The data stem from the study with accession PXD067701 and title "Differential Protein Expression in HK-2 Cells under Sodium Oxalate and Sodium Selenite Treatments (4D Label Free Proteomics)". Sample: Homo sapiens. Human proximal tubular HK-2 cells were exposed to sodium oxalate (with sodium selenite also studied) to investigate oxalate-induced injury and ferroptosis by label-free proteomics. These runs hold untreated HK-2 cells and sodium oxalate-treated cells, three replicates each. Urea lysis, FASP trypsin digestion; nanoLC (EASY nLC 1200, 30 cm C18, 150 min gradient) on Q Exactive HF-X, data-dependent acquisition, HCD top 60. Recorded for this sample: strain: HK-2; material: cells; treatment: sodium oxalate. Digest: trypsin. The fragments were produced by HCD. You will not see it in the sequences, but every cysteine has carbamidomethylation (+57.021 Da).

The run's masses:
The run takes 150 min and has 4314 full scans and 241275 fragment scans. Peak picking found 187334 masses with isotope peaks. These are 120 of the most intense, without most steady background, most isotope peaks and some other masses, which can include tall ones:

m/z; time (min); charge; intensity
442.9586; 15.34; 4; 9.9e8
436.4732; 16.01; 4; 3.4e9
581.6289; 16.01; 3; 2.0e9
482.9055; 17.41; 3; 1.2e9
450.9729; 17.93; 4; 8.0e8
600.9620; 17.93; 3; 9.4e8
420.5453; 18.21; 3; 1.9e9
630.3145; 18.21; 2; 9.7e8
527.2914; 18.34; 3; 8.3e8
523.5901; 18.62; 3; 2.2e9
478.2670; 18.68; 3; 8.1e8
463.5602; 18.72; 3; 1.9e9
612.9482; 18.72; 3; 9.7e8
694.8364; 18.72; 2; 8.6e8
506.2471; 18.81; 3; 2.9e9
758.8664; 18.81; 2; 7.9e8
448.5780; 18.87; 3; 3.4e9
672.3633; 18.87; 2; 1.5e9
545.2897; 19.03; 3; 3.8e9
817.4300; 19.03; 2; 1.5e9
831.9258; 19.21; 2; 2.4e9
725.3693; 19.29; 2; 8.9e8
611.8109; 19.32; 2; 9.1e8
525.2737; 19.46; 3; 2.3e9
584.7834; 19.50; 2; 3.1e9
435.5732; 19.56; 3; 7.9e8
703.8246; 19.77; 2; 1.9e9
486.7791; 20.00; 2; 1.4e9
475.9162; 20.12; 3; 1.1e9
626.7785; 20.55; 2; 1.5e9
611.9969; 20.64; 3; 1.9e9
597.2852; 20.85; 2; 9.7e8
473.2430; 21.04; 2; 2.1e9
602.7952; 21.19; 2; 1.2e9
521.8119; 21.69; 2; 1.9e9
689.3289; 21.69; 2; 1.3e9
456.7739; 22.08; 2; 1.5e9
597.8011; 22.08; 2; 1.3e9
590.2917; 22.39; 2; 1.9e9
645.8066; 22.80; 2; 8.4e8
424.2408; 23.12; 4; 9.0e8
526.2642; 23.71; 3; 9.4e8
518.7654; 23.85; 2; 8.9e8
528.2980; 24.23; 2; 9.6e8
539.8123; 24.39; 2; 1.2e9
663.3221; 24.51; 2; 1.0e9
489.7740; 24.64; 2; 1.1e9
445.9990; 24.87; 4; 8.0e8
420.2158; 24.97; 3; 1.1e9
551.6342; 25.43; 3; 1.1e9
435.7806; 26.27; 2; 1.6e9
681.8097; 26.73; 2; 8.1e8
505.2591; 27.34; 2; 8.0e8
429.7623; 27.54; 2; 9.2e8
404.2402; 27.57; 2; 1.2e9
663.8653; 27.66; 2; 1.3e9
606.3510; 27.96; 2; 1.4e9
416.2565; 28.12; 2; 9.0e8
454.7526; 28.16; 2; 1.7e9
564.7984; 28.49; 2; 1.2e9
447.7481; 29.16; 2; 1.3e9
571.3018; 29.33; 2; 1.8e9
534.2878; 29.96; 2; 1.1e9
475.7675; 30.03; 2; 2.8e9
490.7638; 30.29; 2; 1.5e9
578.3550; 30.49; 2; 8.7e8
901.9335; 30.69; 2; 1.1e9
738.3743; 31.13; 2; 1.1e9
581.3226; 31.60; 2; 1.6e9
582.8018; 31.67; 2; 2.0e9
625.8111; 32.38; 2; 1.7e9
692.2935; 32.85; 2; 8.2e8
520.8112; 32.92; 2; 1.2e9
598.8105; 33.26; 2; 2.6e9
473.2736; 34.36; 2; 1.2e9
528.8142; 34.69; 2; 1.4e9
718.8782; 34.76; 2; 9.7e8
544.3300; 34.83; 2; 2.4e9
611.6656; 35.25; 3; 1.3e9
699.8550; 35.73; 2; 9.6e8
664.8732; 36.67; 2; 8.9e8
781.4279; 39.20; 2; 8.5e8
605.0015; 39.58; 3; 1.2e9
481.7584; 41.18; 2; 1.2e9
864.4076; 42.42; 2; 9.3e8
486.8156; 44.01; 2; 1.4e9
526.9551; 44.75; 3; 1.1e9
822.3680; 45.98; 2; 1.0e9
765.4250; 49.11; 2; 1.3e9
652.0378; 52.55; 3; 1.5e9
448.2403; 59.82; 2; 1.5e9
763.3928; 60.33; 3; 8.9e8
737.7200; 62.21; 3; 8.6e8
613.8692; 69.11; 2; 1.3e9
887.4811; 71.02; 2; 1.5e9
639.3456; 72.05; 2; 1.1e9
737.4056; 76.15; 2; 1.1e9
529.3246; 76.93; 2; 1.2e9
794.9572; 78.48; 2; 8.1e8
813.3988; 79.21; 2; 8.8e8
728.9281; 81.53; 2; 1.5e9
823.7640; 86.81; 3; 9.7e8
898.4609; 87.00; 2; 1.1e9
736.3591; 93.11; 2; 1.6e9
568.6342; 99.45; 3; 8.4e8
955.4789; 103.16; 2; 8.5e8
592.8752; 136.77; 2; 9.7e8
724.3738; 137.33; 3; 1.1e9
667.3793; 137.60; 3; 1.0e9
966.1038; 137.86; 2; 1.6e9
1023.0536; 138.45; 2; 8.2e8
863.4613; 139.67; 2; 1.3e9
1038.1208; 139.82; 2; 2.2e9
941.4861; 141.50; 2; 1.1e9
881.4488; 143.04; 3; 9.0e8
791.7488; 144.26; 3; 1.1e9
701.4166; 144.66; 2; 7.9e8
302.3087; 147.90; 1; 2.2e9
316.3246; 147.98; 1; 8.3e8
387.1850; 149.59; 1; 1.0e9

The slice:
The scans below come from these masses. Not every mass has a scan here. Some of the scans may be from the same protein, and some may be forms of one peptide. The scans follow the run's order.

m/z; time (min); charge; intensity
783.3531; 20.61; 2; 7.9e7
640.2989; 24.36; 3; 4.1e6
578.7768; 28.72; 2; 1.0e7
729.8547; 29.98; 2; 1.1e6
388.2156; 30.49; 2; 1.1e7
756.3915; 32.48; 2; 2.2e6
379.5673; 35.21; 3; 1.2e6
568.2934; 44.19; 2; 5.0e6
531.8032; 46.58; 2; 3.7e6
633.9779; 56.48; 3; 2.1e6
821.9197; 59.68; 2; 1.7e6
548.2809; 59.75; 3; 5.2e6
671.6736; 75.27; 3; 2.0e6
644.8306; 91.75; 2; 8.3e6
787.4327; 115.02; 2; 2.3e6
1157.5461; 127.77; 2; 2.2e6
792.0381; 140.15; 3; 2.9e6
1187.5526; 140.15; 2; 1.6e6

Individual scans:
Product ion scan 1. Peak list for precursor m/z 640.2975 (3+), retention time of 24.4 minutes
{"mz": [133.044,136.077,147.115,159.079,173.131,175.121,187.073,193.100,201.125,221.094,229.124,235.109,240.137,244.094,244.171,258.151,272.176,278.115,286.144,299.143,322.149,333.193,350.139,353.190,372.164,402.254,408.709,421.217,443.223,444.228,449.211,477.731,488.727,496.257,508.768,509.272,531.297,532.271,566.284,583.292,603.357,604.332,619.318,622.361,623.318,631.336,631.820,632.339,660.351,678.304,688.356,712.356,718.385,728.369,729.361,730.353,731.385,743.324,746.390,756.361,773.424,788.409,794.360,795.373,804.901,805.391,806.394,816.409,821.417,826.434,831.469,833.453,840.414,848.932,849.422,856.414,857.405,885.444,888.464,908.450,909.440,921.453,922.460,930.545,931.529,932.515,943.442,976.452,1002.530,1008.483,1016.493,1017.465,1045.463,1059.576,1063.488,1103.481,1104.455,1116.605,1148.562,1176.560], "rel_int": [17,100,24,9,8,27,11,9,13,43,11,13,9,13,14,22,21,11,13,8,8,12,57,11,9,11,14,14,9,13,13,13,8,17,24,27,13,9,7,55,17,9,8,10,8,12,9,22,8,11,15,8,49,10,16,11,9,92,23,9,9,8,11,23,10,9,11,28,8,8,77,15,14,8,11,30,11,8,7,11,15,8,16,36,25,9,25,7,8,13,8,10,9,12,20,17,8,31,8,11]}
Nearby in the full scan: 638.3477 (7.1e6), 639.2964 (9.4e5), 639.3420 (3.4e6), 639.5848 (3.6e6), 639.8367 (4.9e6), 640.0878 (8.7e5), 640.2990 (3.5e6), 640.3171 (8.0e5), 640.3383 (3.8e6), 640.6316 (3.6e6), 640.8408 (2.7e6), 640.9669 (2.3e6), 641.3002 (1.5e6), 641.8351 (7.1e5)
Sequence: TGERPFQCSLCSYASR (99%)
Peak annotations: imm C(cam) at 133.04 | imm Y at 136.08 | b2 at 159.08 | y1 at 175.12 | y3 at 333.19 | y6++ at 372.16 | b7++ at 408.71 | b4 at 444.23 | b8++ at 488.73 | y4 at 496.26 | y5 at 583.29 | a6 at 660.35 | b6 at 688.36 | y6 at 743.32 | b7 at 816.41 | y7 at 856.41 | y8 at 943.44 | b8 at 976.45 | b9-H2O at 1045.46 | b9 at 1063.49 | y9 at 1103.48 | a10 at 1148.56 | b10 at 1176.56

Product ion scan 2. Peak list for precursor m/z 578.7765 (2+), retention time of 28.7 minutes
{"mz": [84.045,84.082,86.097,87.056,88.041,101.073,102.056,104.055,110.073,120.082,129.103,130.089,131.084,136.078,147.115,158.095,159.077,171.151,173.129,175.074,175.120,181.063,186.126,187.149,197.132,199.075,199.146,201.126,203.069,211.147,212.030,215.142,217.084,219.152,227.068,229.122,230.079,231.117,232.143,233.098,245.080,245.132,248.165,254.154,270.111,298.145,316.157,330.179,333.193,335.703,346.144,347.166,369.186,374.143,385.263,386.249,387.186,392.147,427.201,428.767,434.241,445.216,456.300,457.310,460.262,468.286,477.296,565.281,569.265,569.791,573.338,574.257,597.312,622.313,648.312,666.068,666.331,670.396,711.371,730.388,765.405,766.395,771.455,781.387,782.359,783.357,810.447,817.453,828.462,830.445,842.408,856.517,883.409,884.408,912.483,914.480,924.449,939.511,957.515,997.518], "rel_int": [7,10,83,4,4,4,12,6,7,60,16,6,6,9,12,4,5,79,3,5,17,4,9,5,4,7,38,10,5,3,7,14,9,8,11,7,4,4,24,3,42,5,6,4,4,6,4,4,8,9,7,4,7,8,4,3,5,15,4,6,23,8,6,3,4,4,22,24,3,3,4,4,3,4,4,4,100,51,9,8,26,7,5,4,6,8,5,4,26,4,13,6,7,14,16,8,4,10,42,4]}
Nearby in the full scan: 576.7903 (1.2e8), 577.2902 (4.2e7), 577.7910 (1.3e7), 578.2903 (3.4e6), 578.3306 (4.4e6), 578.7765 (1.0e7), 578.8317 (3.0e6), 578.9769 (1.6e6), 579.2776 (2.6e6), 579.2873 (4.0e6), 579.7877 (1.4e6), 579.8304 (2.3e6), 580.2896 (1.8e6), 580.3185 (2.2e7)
Sequence: EDFVTMTASR (99%)
Peak annotations: imm E-H2O at 84.05 | imm D at 88.04 | a1 at 102.06 | imm M at 104.06 | imm F at 120.08 | y1-NH3 at 158.10 | y1 at 175.12 | a2 at 217.08 | b2-H2O at 227.07 | b2 at 245.08 | y2-NH3 at 245.13 | y3 at 333.19 | b3-H2O at 374.14 | b3 at 392.15 | y4 at 434.24 | y5 at 565.28 | b5-H2O at 574.26 | y6-H2O at 648.31 | y6 at 666.33 | y7 at 765.41 | y8 at 912.48

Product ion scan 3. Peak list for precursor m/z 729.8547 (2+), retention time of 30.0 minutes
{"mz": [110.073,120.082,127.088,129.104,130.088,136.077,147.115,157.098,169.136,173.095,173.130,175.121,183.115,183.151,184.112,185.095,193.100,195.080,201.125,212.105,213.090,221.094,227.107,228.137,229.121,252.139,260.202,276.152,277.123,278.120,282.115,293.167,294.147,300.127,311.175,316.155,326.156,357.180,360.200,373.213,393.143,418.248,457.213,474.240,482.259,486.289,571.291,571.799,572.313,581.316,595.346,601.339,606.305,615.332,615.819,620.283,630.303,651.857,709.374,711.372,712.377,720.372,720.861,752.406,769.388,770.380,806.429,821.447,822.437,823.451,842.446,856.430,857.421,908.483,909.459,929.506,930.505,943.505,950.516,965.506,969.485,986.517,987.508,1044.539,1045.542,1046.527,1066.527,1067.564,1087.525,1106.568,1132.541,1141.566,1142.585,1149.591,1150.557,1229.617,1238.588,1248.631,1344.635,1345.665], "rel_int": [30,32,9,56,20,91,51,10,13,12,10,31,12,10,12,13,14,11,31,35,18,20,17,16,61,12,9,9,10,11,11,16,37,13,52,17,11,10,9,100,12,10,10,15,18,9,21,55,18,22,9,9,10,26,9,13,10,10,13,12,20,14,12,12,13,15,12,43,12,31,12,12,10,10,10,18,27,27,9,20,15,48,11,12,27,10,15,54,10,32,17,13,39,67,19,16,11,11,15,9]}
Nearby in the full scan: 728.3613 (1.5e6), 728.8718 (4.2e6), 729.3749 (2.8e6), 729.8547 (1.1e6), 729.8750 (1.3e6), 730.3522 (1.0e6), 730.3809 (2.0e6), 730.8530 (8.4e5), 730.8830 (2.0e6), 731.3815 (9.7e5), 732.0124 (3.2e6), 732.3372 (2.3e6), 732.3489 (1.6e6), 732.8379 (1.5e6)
Sequence: YGGDTGSPEISFTK (90%)
Peak annotations: imm F at 120.08 | y1-H2O at 129.10 | y1-NH3 at 130.09 | imm Y at 136.08 | y1 at 147.12 | a2 at 193.10 | b2 at 221.09 | b3 at 278.12 | b4 at 393.14 | y9-H2O++ at 474.24 | y4 at 482.26 | y5 at 595.35 | y7 at 821.45 | y8 at 908.48 | y9 at 965.51 | y10 at 1066.53 | y12 at 1238.59

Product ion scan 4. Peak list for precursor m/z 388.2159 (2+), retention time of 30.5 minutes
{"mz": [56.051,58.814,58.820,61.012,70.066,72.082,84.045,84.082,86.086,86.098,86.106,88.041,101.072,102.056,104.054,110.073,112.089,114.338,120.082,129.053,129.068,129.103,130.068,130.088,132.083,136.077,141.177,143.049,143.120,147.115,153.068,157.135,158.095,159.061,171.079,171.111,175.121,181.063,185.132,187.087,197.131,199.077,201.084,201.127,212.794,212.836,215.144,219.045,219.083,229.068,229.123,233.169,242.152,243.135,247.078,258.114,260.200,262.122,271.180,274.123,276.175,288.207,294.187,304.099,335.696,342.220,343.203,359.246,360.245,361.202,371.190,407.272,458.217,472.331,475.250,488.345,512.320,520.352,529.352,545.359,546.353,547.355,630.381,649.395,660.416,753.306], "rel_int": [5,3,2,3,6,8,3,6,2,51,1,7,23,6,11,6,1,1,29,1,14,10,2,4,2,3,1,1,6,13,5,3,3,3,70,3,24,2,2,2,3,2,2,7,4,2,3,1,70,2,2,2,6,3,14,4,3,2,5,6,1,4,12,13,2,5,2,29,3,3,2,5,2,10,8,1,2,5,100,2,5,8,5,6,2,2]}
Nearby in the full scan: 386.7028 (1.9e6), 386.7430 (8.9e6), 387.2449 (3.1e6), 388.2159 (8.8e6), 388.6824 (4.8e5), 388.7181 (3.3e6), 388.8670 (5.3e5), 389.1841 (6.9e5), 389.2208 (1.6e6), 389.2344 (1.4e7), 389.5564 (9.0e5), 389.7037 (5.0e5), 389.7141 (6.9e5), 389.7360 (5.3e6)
Sequence: DMGIAIR (98%)
Peak annotations: imm L/I at 86.10 | a1 at 88.04 | imm M at 104.05 | imm R-NH3 at 112.09 | int(IA-CO) at 157.14 | y1-NH3 at 158.10 | y1 at 175.12 | int(IA) at 185.13 | a2 at 219.08 | b2-H2O at 229.07 | int(GIA) at 242.15 | b2 at 247.08 | y2-NH3 at 271.18 | y2 at 288.21 | b3 at 304.10 | y3-NH3 at 342.22 | y3 at 359.25 | y4 at 472.33 | y5-NH3 at 512.32 | y5 at 529.35

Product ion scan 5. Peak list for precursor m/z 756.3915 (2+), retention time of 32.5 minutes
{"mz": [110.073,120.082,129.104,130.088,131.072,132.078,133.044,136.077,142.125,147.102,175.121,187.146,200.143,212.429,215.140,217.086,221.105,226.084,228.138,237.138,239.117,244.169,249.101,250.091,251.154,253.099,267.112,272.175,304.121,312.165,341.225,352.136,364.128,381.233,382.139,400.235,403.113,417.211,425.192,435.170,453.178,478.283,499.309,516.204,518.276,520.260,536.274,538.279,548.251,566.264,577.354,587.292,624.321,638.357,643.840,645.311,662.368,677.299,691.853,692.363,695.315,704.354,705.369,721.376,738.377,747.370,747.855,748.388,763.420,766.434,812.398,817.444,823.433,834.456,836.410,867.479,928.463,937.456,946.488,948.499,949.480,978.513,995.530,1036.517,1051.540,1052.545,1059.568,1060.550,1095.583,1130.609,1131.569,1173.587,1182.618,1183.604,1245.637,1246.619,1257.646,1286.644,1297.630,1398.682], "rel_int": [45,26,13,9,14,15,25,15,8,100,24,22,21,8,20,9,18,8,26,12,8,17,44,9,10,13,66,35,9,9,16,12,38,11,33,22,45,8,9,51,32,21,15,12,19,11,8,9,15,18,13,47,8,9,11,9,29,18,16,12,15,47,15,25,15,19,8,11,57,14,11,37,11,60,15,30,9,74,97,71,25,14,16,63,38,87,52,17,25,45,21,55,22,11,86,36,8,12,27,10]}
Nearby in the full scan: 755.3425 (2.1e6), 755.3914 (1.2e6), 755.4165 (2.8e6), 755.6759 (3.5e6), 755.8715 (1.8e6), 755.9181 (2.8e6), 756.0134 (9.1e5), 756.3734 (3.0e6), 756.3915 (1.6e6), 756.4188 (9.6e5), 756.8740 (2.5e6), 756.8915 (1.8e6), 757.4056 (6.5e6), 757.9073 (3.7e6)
Sequence: ITDSFNATYVQPR (99%)
Peak annotations: imm F at 120.08 | imm Y at 136.08 | y1 at 175.12 | a2 at 187.15 | b2 at 215.14 | y2 at 272.18 | y3 at 400.24 | y4 at 499.31 | y5 at 662.37 | y6 at 763.42 | y7 at 834.46 | y8 at 948.50 | y11 at 1297.63 | y12 at 1398.68

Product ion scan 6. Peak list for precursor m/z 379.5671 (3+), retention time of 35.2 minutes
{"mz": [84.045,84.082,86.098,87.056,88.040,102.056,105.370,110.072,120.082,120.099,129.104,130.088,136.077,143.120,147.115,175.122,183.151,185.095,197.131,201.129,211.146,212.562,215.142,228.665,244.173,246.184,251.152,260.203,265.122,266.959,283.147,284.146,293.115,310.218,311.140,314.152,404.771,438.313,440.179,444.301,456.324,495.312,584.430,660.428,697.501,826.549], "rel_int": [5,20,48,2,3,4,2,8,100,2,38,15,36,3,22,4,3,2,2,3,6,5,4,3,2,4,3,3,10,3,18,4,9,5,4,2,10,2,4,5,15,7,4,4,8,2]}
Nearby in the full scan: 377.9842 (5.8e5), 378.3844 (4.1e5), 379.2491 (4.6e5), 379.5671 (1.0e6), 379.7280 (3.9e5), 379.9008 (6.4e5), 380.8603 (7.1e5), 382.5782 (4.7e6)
Sequence: FYEIKPLVK (99%)
Peak annotations: imm E-H2O at 84.05 | imm K-NH3 at 84.08 | imm L/I at 86.10 | imm E at 102.06 | imm F at 120.08 | y1-H2O at 129.10 | y1-NH3 at 130.09 | imm Y at 136.08 | y1 at 147.12 | int(PL-CO) at 183.15 | int(PL) at 211.15 | y4++ at 228.67 | y2 at 246.18 | int(YE-CO) at 265.12 | a2 at 283.15 | int(YE) at 293.12 | int(PLV) at 310.22 | b2 at 311.14 | y7-H2O++ at 404.77 | y4-H2O at 438.31 | b3 at 440.18 | y4 at 456.32 | y8++ at 495.31 | y5 at 584.43 | y6 at 697.50 | y7 at 826.55

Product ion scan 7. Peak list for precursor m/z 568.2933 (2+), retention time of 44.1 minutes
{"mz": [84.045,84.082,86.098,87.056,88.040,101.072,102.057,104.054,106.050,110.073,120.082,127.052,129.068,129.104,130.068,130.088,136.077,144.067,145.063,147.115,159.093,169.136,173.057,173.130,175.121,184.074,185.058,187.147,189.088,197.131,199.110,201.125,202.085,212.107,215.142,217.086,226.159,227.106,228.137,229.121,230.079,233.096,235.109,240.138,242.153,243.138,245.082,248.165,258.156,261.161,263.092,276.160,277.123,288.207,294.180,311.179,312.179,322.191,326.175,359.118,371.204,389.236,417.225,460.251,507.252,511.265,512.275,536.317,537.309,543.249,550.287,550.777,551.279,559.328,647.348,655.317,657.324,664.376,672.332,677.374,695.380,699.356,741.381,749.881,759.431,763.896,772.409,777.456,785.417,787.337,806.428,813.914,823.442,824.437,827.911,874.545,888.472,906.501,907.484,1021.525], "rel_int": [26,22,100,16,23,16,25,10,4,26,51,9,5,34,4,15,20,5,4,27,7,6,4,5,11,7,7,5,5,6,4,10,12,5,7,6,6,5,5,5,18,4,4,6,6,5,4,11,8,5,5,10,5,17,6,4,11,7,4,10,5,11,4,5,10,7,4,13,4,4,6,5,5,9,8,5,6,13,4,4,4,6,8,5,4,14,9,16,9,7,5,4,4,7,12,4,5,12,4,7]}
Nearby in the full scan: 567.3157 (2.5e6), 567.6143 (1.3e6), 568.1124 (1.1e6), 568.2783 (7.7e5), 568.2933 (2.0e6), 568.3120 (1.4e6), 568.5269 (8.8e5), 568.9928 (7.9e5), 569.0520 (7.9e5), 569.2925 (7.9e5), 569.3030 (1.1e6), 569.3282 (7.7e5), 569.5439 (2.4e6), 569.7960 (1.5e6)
Sequence: NDELQFLEK (99%)
Peak annotations: imm E-H2O at 84.05 | imm K-NH3 at 84.08 | imm L/I at 86.10 | a1 at 87.06 | imm D at 88.04 | imm Q at 101.07 | imm E at 102.06 | imm F at 120.08 | y1-H2O at 129.10 | y1-NH3 at 130.09 | y1 at 147.12 | a2 at 202.09 | b2 at 230.08 | y2 at 276.16 | b3 at 359.12 | y3 at 389.24 | y8++ at 511.27 | y4 at 536.32 | y5-NH3 at 647.35 | y5 at 664.38 | y6-H2O at 759.43 | y6 at 777.46 | y7-H2O at 888.47 | y7 at 906.50 | y8 at 1021.53

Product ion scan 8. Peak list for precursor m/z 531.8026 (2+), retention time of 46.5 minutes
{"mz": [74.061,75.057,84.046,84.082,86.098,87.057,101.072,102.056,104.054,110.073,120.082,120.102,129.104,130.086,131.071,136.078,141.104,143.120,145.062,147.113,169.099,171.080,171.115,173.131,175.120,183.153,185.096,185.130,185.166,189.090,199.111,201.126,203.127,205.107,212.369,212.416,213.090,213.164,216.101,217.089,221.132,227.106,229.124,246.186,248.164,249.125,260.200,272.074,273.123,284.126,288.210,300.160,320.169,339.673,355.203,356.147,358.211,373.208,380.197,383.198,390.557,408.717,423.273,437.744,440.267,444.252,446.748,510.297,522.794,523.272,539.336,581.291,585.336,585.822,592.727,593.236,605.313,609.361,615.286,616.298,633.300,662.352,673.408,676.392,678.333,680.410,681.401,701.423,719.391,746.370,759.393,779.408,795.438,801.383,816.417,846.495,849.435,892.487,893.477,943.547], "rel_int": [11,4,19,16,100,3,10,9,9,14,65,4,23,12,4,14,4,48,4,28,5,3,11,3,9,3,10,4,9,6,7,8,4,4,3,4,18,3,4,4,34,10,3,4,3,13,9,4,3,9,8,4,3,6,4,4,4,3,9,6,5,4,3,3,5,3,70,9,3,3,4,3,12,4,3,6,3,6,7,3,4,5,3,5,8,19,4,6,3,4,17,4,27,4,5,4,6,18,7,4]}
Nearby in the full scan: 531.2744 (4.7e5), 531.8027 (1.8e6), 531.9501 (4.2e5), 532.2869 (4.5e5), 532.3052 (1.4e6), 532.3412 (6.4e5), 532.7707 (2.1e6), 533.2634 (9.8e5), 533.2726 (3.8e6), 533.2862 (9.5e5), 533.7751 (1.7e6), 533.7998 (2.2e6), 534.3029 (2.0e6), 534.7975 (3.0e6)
Sequence: GIPDAVSYIK (99%)
Peak annotations: imm K-NH3 at 84.08 | imm L/I at 86.10 | y1-H2O at 129.10 | y1-NH3 at 130.09 | imm Y at 136.08 | a2 at 143.12 | y1 at 147.11 | b2 at 171.12 | y2 at 260.20 | int(PDA) at 284.13 | a4 at 355.20 | b4 at 383.20 | y3 at 423.27 | y8-H2O++ at 437.74 | y8++ at 446.75 | y4 at 510.30 | prec-H2O++ at 522.79 | y5 at 609.36 | int(PDAVSY) at 633.30 | y6 at 680.41 | y7 at 795.44 | y8 at 892.49

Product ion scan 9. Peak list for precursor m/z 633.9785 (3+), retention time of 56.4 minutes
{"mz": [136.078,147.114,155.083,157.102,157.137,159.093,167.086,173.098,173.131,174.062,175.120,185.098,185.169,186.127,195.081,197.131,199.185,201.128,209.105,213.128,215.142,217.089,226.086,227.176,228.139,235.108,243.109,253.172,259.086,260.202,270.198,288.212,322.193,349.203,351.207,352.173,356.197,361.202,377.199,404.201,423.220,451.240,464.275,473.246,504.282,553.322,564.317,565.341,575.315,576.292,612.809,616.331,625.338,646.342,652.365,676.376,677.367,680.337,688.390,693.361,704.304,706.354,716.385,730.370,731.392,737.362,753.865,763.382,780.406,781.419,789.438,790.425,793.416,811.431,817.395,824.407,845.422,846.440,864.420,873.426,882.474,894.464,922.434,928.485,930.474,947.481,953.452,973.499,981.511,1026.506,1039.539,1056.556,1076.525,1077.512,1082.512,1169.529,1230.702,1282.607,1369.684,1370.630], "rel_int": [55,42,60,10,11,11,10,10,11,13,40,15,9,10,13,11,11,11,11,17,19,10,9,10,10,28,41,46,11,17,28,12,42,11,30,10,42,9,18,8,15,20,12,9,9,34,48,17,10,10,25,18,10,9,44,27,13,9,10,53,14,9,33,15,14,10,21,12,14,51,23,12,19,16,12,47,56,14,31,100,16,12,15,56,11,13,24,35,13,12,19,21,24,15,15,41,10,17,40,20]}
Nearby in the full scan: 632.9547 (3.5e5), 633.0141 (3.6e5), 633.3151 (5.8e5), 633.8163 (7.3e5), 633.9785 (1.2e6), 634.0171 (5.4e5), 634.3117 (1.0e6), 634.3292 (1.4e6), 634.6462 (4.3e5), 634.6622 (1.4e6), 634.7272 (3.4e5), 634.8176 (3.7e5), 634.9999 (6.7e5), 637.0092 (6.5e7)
Sequence: GPPAAHSLSEEMELEFR (99%)
Peak annotations: b2 at 155.08 | y1 at 175.12 | y2 at 322.19 | int(PAAH) at 377.20 | y6-NH3++ at 404.20 | y3 at 451.24 | y4 at 564.32 | y5 at 693.36 | b8 at 731.39 | y12++ at 753.87 | y6 at 824.41 | y15-H2O++ at 864.42 | y15++ at 873.43 | b10 at 947.48 | y7 at 953.45 | b11 at 1076.53 | y8 at 1082.51 | y9 at 1169.53 | y10 at 1282.61

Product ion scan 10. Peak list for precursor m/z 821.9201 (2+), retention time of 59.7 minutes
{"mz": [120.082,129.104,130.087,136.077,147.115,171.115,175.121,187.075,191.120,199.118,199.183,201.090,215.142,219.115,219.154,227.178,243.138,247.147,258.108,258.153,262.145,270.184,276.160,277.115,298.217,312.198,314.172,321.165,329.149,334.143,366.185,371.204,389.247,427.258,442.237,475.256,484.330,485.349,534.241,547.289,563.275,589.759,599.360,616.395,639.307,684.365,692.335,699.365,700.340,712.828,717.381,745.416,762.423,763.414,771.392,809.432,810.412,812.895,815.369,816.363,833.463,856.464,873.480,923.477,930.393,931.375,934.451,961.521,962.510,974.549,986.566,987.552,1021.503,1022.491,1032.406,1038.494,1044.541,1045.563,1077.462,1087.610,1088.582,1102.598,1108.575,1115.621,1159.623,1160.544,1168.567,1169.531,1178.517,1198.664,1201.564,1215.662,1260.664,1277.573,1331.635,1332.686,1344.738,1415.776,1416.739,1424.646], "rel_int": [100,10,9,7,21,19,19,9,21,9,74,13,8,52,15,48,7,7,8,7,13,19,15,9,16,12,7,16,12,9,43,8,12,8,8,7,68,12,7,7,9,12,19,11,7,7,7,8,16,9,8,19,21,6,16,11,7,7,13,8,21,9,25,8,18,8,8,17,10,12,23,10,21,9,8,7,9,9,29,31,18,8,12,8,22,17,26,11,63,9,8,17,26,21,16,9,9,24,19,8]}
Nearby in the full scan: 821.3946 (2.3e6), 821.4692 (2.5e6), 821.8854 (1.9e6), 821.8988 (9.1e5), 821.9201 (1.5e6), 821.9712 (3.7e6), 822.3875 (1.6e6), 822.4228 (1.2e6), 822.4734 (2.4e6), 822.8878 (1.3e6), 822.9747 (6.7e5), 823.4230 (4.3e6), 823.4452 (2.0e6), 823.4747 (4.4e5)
Sequence: TPLYFSYSHLVCR (85%)
Peak annotations: imm F at 120.08 | imm Y at 136.08 | a2 at 171.12 | y1 at 175.12 | b3 at 312.20 | b4 at 475.26 | y5 at 684.37 | y6 at 771.39 | prec-H2O++ at 812.90 | y7 at 934.45 | y8 at 1021.50 | y9 at 1168.57 | y10 at 1331.64

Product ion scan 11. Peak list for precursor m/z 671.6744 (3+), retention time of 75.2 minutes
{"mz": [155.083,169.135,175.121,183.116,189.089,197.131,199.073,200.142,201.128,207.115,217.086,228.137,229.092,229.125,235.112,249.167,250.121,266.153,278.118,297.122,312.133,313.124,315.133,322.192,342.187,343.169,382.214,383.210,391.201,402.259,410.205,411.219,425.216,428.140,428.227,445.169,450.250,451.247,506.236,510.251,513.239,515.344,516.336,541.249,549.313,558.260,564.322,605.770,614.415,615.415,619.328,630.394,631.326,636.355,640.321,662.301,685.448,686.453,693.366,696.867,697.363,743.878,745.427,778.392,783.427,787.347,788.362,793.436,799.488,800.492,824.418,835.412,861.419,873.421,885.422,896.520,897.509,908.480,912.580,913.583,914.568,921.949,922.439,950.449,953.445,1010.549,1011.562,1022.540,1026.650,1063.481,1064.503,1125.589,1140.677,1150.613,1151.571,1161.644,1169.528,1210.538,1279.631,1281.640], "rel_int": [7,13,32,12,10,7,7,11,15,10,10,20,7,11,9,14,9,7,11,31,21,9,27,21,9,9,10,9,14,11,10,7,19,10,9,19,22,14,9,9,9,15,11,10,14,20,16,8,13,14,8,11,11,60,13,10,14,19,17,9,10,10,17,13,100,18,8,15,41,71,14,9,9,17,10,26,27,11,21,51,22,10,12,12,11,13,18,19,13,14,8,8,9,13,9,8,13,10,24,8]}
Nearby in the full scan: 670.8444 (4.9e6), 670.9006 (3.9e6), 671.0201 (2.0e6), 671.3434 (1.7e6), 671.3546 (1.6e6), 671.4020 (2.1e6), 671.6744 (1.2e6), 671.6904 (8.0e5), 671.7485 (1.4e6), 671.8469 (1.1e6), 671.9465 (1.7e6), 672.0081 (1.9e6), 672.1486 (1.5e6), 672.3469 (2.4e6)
Compared with scan 9, this peptide measures about 113.09 Da heavier. The peaks in common include that scan's y1, y2, y4, y5, y7, y9 and y15++.
Sequence: LGPPAAHSLSEEMELEFR (90%)
Peak annotations: y1 at 175.12 | y2 at 322.19 | y4 at 564.32 | y5 at 693.37 | y15++ at 873.42 | y16++ at 921.95 | y17++ at 950.45 | y7 at 953.45 | y9 at 1169.53

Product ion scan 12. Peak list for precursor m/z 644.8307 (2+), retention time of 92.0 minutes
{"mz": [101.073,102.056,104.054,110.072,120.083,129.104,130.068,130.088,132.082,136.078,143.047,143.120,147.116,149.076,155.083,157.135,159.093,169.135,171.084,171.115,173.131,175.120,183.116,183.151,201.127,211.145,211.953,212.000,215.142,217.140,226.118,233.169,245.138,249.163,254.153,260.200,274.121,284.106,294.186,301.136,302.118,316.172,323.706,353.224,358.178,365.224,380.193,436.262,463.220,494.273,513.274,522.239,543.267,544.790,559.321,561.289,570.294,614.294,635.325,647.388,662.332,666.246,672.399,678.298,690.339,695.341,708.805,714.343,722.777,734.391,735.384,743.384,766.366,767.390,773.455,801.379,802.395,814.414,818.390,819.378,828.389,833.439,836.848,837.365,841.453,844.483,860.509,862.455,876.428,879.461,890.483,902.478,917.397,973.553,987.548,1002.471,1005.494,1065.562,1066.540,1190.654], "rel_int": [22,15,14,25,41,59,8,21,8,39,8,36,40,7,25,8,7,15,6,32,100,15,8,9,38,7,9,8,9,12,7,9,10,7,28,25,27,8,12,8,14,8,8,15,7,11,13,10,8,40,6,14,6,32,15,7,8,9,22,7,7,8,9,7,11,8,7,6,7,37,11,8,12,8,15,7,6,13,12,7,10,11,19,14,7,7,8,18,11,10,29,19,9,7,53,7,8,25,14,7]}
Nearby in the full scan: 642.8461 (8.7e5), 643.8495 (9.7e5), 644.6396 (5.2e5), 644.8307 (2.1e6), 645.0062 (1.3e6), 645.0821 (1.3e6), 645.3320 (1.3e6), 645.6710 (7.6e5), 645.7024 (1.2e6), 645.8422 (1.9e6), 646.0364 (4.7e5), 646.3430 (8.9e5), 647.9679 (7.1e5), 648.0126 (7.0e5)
Sequence: DWPGVVLSMER (99%)
Peak annotations: imm E at 102.06 | imm M at 104.05 | imm W at 159.09 | y1 at 175.12 | a2 at 274.12 | b2-H2O at 284.11 | b2 at 302.12 | y9++ at 494.27 | y4 at 522.24 | y5 at 635.33 | y6 at 734.39 | y8 at 890.48 | y9 at 987.55

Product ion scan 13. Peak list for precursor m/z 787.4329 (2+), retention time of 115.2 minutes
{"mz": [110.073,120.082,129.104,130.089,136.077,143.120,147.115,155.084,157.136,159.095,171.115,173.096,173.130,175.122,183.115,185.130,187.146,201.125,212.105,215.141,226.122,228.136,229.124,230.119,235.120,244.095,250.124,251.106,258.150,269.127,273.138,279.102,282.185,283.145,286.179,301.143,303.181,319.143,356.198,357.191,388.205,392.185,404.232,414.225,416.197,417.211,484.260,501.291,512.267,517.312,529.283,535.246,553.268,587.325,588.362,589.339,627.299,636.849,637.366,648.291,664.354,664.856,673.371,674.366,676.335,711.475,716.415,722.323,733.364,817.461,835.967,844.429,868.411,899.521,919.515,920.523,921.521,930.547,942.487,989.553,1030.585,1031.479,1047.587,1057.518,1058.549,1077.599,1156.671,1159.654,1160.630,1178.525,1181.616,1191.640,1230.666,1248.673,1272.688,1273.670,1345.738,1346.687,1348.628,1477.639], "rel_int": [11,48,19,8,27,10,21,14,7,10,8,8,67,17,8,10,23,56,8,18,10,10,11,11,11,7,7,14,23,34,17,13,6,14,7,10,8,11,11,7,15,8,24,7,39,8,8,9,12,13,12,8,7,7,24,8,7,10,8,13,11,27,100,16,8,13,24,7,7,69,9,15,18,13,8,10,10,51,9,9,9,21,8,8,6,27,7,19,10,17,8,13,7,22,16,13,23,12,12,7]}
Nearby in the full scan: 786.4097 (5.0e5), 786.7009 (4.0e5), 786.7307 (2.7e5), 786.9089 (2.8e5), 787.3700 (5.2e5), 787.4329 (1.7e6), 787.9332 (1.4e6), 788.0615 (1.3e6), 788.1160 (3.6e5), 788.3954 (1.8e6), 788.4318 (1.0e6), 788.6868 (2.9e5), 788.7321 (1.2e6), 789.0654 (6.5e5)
Sequence: DLPGNFLTQALTQR (99%)
Peak annotations: imm F at 120.08 | y1 at 175.12 | a2 at 201.13 | b2 at 229.12 | int(PGN) at 269.13 | int(ALT) at 286.18 | y2 at 303.18 | int(GNF) at 319.14 | y3 at 404.23 | int(PGNF) at 416.20 | y4 at 517.31 | int(PGNFL) at 529.28 | y10-H2O++ at 587.33 | y5 at 588.36 | y12-H2O++ at 664.35 | y12-NH3++ at 664.86 | y12++ at 673.37 | y6 at 716.42 | y7 at 817.46 | y8 at 930.55 | b10 at 1057.52 | y9 at 1077.60 | y10 at 1191.64 | y11-H2O at 1230.67 | y11 at 1248.67 | y12 at 1345.74

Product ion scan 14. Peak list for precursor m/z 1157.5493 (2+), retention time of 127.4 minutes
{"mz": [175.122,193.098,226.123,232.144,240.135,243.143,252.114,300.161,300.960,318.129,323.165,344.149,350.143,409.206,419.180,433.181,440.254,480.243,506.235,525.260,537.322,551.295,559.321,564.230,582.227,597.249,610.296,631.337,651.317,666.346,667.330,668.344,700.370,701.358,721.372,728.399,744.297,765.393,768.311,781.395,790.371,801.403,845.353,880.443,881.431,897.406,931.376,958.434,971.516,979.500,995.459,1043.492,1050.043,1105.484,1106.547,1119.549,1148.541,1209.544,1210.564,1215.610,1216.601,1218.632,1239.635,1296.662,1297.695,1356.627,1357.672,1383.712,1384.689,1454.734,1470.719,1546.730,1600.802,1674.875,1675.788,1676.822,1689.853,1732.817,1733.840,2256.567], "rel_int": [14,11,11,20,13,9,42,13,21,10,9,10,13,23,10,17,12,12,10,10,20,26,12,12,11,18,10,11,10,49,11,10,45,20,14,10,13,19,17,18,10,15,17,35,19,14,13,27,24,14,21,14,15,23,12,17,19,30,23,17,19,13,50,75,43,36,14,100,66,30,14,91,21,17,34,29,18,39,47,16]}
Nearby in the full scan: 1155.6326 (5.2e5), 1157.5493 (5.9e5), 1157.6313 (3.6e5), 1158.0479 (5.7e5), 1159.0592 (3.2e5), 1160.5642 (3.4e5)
Sequence: HNTEDFTLFTLDDVDAAFDK (90%)
Peak annotations: b2 at 252.11 | y3 at 409.21 | y4 at 480.24 | b11-H2O++ at 651.32 | b6 at 744.30 | b7 at 845.35 | b8 at 958.43 | b9 at 1105.48 | prec-H2O++ at 1148.54 | y11 at 1209.54 | y12 at 1356.63

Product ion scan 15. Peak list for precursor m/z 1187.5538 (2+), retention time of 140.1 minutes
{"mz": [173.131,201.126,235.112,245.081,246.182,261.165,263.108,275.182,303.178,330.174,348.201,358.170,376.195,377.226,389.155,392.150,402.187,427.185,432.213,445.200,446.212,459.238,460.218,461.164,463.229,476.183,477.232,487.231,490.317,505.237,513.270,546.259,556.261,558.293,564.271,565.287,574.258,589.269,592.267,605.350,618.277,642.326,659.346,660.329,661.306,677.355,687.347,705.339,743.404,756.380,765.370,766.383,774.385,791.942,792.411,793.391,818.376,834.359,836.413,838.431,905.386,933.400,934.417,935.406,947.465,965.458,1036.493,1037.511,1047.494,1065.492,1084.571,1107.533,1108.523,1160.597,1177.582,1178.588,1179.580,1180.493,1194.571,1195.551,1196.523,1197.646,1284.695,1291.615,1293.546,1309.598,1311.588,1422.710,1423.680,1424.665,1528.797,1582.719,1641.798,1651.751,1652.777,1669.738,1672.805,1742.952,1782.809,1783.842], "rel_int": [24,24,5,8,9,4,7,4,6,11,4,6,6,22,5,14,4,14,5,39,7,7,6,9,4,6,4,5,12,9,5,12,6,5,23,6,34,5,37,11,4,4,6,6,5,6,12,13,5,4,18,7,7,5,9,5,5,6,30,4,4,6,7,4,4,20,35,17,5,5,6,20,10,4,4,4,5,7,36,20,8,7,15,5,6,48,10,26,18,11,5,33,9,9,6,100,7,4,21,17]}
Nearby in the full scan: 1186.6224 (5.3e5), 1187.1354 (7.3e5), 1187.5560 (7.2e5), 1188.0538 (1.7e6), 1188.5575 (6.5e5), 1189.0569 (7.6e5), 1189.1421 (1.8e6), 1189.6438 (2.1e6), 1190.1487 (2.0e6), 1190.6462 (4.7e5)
Sequence: SIEDFISCLDSAAEACDIMVK (99%)
Peak annotations: a2 at 173.13 | b2 at 201.13 | int(DF-CO) at 235.11 | int(ED) at 245.08 | y2 at 246.18 | int(FI) at 261.17 | int(DF) at 263.11 | b3 at 330.17 | y3 at 377.23 | int(CLD) at 389.16 | int(EDF) at 392.15 | b4-H2O at 427.19 | b4 at 445.20 | y4 at 490.32 | int(IEDF) at 505.24 | a5 at 564.27 | b5-H2O at 574.26 | y11-NH3++ at 589.27 | b5 at 592.27 | y5 at 605.35 | a6 at 677.36 | b6-H2O at 687.35 | b6 at 705.34 | y6 at 765.37 | b7-H2O at 774.39 | y7 at 836.41 | b8-H2O at 934.42 | y8 at 965.46 | y9 at 1036.49 | a9 at 1037.51 | b9-H2O at 1047.49 | b9 at 1065.49 | y10 at 1107.53 | y11 at 1194.57 | y12 at 1309.60 | y14 at 1582.72 | y15-H2O at 1651.75 | y15 at 1669.74 | y16 at 1782.81

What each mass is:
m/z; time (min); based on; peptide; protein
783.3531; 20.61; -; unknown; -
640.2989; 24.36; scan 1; TGERPFQCSLCSYASR; CTCF
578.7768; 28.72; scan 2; EDFVTMTASR; PEF1
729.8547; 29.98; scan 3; YGGDTGSPEISFTK; FRYL
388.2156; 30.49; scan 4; DMGIAIR; RTCB
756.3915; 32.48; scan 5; ITDSFNATYVQPR; CPSF2
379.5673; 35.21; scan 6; FYEIKPLVK; KCTD14
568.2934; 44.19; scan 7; NDELQFLEK; RTCB
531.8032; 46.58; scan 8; GIPDAVSYIK; UFL1
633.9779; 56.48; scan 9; GPPAAHSLSEEMELEFR; P3H1
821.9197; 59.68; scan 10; TPLYFSYSHLVCR; P3H1
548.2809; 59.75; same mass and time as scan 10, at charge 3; TPLYFSYSHLVCR; P3H1
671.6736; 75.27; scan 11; LGPPAAHSLSEEMELEFR; P3H1
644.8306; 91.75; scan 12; DWPGVVLSMER; P3H1
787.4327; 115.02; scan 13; DLPGNFLTQALTQR; UFL1
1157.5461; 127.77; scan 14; HNTEDFTLFTLDDVDAAFDK; CPSF2
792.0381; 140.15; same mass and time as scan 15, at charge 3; SIEDFISCLDSAAEACDIMVK; UFL1
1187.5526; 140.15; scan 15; SIEDFISCLDSAAEACDIMVK; UFL1

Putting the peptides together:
- Scans 4 and 7: 2 peptides of RNA-splicing ligase RtcB homolog (RTCB, Q9Y3I0). These scans cover residues 6-14 and 454-460 of its 505 residues.
- Scans 5 and 14: 2 peptides of Cleavage and polyadenylation specificity factor subunit 2 (CPSF2, Q9P2I0). These scans cover residues 106-125 and 199-211 of its 782 residues.
- Scans 8, 13 and 15: 3 peptides of E3 UFM1-protein ligase 1 (UFL1, O94874). These scans cover residues 147-160, 276-285 and 634-654 of its 794 residues.
- Scans 9, 10, 11 and 12: 4 peptides of Prolyl 3-hydroxylase 1 (P3H1, Q32P28). These scans cover residues 50-60, 124-141 and 557-569 of its 736 residues.